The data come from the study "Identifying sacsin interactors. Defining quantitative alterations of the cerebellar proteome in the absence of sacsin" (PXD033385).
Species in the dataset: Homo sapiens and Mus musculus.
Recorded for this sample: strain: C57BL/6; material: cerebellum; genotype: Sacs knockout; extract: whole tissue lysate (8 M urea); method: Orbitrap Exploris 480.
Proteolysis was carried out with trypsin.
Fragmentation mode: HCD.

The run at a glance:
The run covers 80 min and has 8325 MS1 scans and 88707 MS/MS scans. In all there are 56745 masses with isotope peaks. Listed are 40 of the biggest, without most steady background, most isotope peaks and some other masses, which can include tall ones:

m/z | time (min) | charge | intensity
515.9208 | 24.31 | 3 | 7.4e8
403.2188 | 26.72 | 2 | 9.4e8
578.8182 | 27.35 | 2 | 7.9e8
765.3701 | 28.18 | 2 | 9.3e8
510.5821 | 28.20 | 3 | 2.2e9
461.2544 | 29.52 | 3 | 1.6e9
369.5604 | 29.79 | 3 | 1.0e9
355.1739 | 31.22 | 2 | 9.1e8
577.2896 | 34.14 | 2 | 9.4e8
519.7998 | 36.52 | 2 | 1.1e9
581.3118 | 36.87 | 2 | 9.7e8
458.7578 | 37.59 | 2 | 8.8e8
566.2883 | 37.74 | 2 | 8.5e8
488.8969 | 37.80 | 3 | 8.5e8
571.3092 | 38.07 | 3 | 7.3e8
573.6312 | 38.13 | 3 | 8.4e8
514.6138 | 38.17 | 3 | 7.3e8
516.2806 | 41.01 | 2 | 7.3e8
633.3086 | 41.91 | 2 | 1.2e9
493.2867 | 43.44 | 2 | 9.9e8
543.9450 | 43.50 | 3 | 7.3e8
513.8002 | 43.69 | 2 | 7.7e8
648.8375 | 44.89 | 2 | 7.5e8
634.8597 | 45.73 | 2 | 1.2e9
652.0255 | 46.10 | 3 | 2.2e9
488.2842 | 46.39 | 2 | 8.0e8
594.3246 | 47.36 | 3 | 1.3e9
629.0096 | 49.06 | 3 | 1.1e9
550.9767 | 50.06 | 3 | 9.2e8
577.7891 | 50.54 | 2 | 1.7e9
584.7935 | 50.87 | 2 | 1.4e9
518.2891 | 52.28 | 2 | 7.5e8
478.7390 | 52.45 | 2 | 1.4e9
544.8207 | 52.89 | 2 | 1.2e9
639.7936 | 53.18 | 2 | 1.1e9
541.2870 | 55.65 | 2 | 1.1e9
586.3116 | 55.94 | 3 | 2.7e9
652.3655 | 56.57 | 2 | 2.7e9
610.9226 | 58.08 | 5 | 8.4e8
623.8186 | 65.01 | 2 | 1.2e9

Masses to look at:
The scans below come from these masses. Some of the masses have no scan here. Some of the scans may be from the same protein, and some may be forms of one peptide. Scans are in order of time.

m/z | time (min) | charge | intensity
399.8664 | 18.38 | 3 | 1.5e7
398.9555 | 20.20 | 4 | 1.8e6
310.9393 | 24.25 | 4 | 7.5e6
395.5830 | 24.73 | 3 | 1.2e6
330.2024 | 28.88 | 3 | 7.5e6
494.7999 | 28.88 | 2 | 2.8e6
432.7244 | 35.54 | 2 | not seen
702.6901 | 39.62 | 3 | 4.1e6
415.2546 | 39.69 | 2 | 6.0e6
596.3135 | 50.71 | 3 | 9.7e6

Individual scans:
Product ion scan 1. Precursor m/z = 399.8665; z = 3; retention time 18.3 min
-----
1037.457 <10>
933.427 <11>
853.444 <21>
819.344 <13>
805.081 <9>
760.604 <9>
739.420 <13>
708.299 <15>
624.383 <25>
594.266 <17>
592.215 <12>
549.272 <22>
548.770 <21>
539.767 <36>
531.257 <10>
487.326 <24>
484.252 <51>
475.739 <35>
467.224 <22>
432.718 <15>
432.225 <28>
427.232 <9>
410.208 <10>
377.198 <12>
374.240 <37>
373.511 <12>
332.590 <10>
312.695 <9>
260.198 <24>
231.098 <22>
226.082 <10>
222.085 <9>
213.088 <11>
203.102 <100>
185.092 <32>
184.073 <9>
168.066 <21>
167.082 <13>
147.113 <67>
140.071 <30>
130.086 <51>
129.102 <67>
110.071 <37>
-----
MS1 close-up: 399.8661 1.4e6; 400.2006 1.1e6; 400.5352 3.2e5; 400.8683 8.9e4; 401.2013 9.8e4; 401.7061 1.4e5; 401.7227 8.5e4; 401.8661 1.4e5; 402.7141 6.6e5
Peptide candidates:
#1 TENNDHINLK, 0.99
Protein: Small ubiquitin-related modifier 2 (Sumo2, P61957)
Explained peaks:
* 110.071 = imm H
* 129.102 = y1-H2O
* 130.086 = y1-NH3
* 147.113 = y1
* 203.102 = a2
* 213.088 = b2-H2O
* 231.098 = b2
* 260.198 = y2
* 312.695 = y5 2+
* 374.240 = y3
* 427.232 = y7 2+
* 475.739 = y8-NH3 2+
* 484.252 = y8 2+
* 487.326 = y4
* 539.767 = y9-H2O 2+
* 548.770 = y9 2+
* 549.272 = y9 2+ M+1
* 624.383 = y5

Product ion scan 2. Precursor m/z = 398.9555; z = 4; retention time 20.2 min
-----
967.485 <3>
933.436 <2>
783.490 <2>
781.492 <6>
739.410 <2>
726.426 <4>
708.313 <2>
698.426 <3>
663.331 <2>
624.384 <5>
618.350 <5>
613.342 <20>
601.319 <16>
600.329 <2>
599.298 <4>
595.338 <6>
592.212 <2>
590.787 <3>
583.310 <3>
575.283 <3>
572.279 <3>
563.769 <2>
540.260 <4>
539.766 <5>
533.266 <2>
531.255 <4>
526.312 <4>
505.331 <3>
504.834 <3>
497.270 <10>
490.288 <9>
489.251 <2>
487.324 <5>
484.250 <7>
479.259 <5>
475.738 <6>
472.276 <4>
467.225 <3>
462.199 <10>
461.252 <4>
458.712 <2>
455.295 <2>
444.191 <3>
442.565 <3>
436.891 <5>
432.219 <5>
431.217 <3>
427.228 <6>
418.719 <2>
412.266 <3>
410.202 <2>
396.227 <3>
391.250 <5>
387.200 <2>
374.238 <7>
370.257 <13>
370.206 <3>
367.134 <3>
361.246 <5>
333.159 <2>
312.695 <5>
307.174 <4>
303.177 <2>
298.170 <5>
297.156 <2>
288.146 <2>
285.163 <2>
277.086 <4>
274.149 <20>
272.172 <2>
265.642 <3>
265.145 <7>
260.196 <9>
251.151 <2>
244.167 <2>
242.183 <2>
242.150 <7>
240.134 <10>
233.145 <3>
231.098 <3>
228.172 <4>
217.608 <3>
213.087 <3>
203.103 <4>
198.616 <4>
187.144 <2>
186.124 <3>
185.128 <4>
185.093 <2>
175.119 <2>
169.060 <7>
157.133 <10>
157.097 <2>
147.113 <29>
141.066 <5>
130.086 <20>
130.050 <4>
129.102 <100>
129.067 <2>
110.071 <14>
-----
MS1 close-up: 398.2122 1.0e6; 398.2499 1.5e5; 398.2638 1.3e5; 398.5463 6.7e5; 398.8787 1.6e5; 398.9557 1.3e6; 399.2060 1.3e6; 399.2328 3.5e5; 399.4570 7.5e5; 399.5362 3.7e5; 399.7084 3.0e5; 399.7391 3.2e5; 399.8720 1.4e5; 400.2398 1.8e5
Against scan 1, this peptide measures about 395.22 Da heavier. Recurring here: that scan's y1, y2, y3, y4, y5, y5 2+, y7 2+ and y8 2+.
Peptide candidates:
#1 [-18.0106]-EGVKTENNDHINLK, 0.75
#2 none of these, 0.25
Protein: Small ubiquitin-related modifier 2 (Sumo2, P61957), if the peptide is right
Explained peaks:
* 110.071 = imm H
* 129.102 = y1-H2O
* 130.086 = y1-NH3
* 141.066 = a2
* 147.113 = y1
* 169.060 = b2
* 198.616 = b4 2+
* 240.134 = a3
* 244.167 = y4 2+
* 260.196 = y2
* 312.695 = y5 2+
* 367.134 = int NDH
* 370.206 = y6 2+
* 374.238 = y3
* 396.227 = b4
* 418.719 = y7-NH3 2+
* 427.228 = y7 2+
* 442.565 = y11 3+
* 475.738 = y8-NH3 2+
* 479.259 = b5-H2O
* 484.250 = y8 2+
* 487.324 = y4
* 497.270 = b5
* 539.766 = y9-H2O 2+
* 540.260 = y9-NH3 2+
* 590.787 = y10-NH3 2+
* 599.298 = y10 2+
* 624.384 = y5
* 739.410 = y6
* 967.485 = y8

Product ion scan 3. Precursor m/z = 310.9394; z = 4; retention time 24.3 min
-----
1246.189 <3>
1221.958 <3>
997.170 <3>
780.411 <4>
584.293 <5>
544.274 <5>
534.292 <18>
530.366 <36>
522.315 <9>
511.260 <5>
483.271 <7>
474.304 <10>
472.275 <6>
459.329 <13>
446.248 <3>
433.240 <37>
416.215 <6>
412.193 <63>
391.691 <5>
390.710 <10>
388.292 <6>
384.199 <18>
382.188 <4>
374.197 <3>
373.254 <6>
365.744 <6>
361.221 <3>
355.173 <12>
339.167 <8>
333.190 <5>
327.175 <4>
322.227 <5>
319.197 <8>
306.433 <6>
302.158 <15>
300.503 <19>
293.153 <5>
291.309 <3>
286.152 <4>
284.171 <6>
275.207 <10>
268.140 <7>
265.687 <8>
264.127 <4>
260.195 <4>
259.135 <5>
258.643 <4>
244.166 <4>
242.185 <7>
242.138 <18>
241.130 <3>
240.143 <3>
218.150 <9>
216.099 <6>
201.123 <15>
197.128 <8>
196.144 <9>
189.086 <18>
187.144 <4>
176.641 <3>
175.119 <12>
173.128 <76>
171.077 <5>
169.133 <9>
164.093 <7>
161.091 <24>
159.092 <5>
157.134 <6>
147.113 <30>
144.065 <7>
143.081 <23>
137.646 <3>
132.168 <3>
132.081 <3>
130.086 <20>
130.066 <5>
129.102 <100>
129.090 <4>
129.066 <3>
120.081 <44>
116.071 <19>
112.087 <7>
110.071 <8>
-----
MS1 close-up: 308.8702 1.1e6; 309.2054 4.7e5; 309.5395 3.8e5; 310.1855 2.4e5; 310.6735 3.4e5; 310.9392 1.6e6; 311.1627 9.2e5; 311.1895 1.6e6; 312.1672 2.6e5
Peptide candidates: no confident match

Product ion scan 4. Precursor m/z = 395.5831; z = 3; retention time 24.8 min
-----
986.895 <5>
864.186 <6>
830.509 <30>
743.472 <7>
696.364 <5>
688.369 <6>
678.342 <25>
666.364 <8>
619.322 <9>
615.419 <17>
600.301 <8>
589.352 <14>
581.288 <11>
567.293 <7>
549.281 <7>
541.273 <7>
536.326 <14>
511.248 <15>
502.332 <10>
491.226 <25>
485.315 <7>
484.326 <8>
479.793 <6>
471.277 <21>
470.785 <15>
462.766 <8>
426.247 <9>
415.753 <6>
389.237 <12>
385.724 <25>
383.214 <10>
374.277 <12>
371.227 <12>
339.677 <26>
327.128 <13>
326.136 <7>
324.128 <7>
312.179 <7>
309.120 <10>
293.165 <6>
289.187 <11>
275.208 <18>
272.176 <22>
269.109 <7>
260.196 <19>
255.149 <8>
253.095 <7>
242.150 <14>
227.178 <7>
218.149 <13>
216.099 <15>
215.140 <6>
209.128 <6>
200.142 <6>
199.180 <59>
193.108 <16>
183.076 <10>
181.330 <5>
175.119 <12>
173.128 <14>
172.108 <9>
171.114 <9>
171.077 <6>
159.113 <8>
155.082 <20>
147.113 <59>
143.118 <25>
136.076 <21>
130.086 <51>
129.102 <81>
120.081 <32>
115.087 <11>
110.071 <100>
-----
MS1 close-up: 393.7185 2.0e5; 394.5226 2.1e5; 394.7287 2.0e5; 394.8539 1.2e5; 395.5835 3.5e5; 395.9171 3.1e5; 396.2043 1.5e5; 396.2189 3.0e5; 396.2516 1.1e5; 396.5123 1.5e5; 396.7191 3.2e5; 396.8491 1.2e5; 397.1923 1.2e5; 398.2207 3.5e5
Peptide candidates:
#1 LLQSQLQVKK, 0.99
Protein: Splicing factor 45 (Rbm17, Q8JZX4)
Explained peaks:
* 129.102 = y1-H2O
* 130.086 = y1-NH3
* 147.113 = y1
* 199.180 = a2
* 227.178 = b2
* 275.208 = y2
* 374.277 = y3
* 415.753 = y7 2+
* 470.785 = y8-H2O 2+
* 471.277 = y8-NH3 2+
* 479.793 = y8 2+
* 484.326 = y4-H2O
* 485.315 = y4-NH3
* 502.332 = y4
* 536.326 = y9 2+
* 615.419 = y5
* 743.472 = y6
* 830.509 = y7

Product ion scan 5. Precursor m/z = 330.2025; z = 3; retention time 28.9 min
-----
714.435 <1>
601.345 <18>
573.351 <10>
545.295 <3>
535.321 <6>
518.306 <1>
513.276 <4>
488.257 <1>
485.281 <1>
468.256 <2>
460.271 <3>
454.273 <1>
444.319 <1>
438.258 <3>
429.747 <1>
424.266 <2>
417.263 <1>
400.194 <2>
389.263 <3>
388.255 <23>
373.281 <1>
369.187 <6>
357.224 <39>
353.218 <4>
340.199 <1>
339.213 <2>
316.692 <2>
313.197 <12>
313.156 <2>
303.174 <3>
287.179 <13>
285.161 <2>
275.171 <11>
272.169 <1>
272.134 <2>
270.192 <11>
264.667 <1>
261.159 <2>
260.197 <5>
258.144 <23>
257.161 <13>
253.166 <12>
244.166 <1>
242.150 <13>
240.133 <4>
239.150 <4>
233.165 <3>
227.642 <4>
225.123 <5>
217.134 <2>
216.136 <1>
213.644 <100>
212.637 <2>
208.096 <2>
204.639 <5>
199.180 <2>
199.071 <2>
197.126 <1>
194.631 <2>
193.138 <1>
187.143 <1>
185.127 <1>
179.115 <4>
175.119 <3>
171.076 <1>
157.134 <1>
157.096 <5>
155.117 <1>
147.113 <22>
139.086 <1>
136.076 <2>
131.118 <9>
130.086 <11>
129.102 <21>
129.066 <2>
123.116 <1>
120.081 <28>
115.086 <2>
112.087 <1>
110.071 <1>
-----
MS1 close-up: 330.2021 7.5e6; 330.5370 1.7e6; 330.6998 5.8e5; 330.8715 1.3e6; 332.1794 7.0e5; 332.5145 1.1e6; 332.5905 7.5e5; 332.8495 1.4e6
Peptide candidates:
#1 LRSPFLQK, 0.99
Protein: Drebrin-like protein (Dbnl, Q62418)
Explained peaks:
* 112.087 = imm R-NH3
* 120.081 = imm F
* 129.102 = y1-H2O
* 130.086 = y1-NH3
* 147.113 = y1
* 179.115 = b3 2+
* 194.631 = y3 2+
* 227.642 = b4 2+
* 233.165 = int FL-CO
* 242.150 = int LQ
* 253.166 = b2-NH3
* 257.161 = y2-H2O
* 258.144 = y2-NH3
* 261.159 = int FL
* 270.192 = b2
* 275.171 = y2
* 316.692 = y5 2+
* 339.213 = b3-H2O
* 340.199 = b3-NH3
* 357.224 = b3
* 388.255 = y3
* 429.747 = y7-NH3 2+
* 438.258 = y7 2+
* 454.273 = b4
* 488.257 = int RSPF
* 535.321 = y4
* 573.351 = a5
* 601.345 = b5
* 714.435 = b6

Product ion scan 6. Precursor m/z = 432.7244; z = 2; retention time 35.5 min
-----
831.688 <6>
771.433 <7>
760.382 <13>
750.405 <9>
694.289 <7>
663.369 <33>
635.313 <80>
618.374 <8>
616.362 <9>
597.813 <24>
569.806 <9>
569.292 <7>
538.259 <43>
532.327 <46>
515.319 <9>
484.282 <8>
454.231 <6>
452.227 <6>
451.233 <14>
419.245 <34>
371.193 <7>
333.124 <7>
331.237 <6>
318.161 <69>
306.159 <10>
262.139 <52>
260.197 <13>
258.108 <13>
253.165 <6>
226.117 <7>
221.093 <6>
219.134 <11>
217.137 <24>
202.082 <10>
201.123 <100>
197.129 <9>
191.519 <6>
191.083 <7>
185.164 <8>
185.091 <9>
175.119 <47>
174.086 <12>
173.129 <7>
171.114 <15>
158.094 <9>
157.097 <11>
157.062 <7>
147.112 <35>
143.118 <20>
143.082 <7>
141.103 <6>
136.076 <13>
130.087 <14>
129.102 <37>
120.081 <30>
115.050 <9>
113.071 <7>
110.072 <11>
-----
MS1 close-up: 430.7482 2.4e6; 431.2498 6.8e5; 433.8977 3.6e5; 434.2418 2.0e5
Peptide candidates:
#1 NSMILMR, 0.99
Protein: RIKEN cDNA 6330411D24 gene (6330411D24Rik, A0A5F8MPF9)
Explained peaks:
* 158.094 = y1-NH3
* 174.086 = a2
* 175.119 = y1
* 202.082 = b2
* 306.159 = y2
* 333.124 = b3
* 419.245 = y3
* 532.327 = y4
* 663.369 = y5
* 750.405 = y6

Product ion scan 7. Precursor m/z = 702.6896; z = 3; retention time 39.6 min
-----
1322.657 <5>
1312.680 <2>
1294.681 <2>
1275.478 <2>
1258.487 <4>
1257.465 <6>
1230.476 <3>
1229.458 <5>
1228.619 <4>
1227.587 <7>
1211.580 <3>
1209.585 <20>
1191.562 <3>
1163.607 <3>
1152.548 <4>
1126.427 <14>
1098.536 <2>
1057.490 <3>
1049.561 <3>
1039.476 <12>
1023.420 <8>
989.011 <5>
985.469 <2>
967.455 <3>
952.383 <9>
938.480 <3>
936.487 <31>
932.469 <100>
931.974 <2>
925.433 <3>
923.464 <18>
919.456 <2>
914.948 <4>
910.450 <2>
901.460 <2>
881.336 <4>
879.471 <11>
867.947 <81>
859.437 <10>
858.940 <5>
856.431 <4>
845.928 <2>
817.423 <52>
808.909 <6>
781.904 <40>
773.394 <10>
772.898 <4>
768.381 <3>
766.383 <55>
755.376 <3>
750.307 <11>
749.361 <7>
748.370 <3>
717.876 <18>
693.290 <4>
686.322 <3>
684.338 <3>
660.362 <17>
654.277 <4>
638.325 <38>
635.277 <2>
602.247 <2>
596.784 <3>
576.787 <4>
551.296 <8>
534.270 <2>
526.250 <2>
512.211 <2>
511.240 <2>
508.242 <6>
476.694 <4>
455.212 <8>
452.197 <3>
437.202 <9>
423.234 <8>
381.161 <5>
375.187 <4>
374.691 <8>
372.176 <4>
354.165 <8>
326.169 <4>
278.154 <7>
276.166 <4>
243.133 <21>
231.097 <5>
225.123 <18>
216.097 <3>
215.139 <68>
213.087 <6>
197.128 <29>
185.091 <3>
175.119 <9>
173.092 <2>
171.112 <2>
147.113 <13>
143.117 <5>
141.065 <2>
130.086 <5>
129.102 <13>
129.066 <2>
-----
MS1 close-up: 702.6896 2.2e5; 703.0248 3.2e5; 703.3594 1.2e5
Peptide candidates:
#1 ELETAQDRNLGIQSQFTR, 0.99
Protein: Nucleoprotein TPR (Tpr, F6ZDS4)
Explained peaks:
* 143.117 = int LG-CO
* 171.112 = int LG
* 173.092 = int TA
* 175.119 = y1
* 213.087 = int ET-H2O
* 215.139 = a2
* 216.097 = int QS
* 225.123 = b2-H2O
* 231.097 = int ET
* 243.133 = b2
* 276.166 = y2
* 354.165 = b3-H2O
* 372.176 = b3
* 374.691 = y6-H2O 2+
* 423.234 = y3
* 455.212 = b4-H2O
* 526.250 = b5-H2O
* 534.270 = y4-NH3
* 551.296 = y4
* 576.787 = b10-H2O 2+
* 638.325 = y5
* 660.362 = y11 2+
* 717.876 = y12 2+
* 748.370 = y6-H2O
* 749.361 = y6-NH3
* 766.383 = y6
* 772.898 = y13-H2O 2+
* 773.394 = y13-NH3 2+
* 781.904 = y13 2+
* 808.909 = y14-NH3 2+
* 817.423 = y14 2+
* 858.940 = y15-H2O 2+
* 859.437 = y15-NH3 2+
* 867.947 = y15 2+
* 879.471 = y7
* 919.456 = y8-NH3
* 923.464 = y16-H2O 2+
* 925.433 = b8-H2O
* 932.469 = y16 2+
* 936.487 = y8
* 989.011 = y17 2+
* 1039.476 = b9-H2O
* 1057.490 = b9
* 1163.607 = y10
* 1209.585 = b11-H2O
* 1227.587 = b11
* 1322.657 = b12-H2O

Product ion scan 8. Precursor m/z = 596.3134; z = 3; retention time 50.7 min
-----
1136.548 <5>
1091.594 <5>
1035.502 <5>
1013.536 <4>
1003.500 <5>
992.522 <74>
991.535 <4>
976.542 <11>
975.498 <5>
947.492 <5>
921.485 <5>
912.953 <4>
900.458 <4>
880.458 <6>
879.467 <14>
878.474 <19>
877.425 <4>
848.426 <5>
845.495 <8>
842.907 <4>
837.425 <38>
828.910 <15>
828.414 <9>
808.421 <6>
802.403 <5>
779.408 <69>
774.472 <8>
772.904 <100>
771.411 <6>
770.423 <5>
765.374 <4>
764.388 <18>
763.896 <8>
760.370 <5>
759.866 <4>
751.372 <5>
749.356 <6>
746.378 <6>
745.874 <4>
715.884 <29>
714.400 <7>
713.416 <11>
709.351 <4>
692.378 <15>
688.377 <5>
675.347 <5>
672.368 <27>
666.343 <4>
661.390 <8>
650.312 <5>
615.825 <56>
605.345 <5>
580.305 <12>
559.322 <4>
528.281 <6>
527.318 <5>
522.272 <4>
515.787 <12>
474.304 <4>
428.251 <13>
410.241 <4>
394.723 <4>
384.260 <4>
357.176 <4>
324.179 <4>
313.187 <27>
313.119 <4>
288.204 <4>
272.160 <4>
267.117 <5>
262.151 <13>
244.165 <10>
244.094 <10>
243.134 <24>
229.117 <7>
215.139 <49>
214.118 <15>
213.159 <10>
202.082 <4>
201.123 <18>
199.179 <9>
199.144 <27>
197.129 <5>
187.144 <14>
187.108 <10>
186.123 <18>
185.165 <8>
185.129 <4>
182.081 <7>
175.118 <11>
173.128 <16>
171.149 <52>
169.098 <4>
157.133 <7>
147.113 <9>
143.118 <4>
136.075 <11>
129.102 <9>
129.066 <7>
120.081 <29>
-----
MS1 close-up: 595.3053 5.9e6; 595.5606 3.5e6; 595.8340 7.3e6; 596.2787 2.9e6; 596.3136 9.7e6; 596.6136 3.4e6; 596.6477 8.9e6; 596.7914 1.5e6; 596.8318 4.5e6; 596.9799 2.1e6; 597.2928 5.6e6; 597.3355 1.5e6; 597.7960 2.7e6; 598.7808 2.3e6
Peptide candidates:
#1 LENSLAELEQLRESR, 0.99
Protein: Nucleoprotein TPR (Tpr, F6ZDS4)
Explained peaks:
* 175.118 = y1
* 215.139 = a2
* 243.134 = b2
* 262.151 = y2
* 272.160 = int SLA
* 357.176 = b3
* 394.723 = y6 2+
* 515.787 = y8 2+
* 580.305 = y9 2+
* 615.825 = y10 2+
* 672.368 = y11 2+
* 715.884 = y12 2+
* 763.896 = y13-H2O 2+
* 764.388 = y13-NH3 2+
* 770.423 = y6-H2O
* 771.411 = y6-NH3
* 772.904 = y13 2+
* 828.414 = y14-H2O 2+
* 828.910 = y14-NH3 2+
* 837.425 = y14 2+
* 900.458 = y7-NH3
* 1013.536 = y8-NH3
Likely interfering peptide: VVNVSSMVSLR (2+), giving b2 199.144, y2 288.204, b3 313.187, y4 474.304, y5 605.345, y6 692.378, y7 779.408, y8 878.474, y9 992.522, y10 1091.594

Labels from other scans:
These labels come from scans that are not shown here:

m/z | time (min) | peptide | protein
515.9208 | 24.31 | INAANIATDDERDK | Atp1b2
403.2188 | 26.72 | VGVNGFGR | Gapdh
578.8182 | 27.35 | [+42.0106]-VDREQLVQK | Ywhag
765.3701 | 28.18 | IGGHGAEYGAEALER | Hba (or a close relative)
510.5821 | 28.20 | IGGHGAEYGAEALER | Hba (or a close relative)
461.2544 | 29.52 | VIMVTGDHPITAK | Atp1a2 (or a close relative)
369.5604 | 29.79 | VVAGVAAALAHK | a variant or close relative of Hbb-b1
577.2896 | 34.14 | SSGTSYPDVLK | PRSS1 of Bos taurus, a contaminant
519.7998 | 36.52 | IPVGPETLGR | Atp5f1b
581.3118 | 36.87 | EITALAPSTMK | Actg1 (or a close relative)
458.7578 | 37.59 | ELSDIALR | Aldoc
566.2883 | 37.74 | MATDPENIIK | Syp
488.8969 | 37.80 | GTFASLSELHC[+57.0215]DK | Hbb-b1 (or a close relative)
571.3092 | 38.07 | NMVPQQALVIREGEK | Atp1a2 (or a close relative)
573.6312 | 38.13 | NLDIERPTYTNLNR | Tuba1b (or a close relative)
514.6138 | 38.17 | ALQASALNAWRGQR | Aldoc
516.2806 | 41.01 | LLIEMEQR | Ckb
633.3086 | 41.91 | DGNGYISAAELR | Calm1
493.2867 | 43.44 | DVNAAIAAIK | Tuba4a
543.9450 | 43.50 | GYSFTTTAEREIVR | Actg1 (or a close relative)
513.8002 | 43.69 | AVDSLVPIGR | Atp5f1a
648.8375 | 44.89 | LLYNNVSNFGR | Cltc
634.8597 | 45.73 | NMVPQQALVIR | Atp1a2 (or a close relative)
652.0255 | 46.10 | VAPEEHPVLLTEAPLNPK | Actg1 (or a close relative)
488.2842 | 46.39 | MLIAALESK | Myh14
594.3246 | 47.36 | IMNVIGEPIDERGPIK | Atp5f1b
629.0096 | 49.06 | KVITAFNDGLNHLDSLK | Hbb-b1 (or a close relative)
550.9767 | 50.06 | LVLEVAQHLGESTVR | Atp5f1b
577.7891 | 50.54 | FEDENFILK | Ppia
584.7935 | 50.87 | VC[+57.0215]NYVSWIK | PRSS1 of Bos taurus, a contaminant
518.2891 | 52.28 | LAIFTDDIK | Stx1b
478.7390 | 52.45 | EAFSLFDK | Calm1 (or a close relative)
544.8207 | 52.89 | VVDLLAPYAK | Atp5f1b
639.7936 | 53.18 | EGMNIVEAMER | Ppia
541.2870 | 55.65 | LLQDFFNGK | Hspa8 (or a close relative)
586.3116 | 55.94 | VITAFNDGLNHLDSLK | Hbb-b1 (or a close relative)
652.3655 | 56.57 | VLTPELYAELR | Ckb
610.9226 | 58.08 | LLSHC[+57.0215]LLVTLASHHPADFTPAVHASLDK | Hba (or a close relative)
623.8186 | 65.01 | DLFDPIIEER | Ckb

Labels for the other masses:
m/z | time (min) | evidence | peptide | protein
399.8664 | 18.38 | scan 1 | TENNDHINLK | Sumo2
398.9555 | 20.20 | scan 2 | [-18.0106]-EGVKTENNDHINLK (uncertain) | Sumo2, if the peptide is right
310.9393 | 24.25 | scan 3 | not assigned | -
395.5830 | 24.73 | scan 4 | LLQSQLQVKK | Rbm17
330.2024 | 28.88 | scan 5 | LRSPFLQK | Dbnl
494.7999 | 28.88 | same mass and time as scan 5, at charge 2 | LRSPFLQK | Dbnl
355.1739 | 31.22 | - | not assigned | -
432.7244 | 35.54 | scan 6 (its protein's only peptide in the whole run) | NSMILMR | RIKEN cDNA 6330411D24 gene (A0A5F8MPF9) (rests on one peptide)
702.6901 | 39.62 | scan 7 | ELETAQDRNLGIQSQFTR | Tpr
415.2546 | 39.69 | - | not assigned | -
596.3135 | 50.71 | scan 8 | LENSLAELEQLRESR | Tpr

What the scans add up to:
- Scans 7 and 8: 2 peptides of Nucleoprotein TPR (Tpr, F6ZDS4). These scans cover residues 172-189 and 657-671 of its 2431 residues.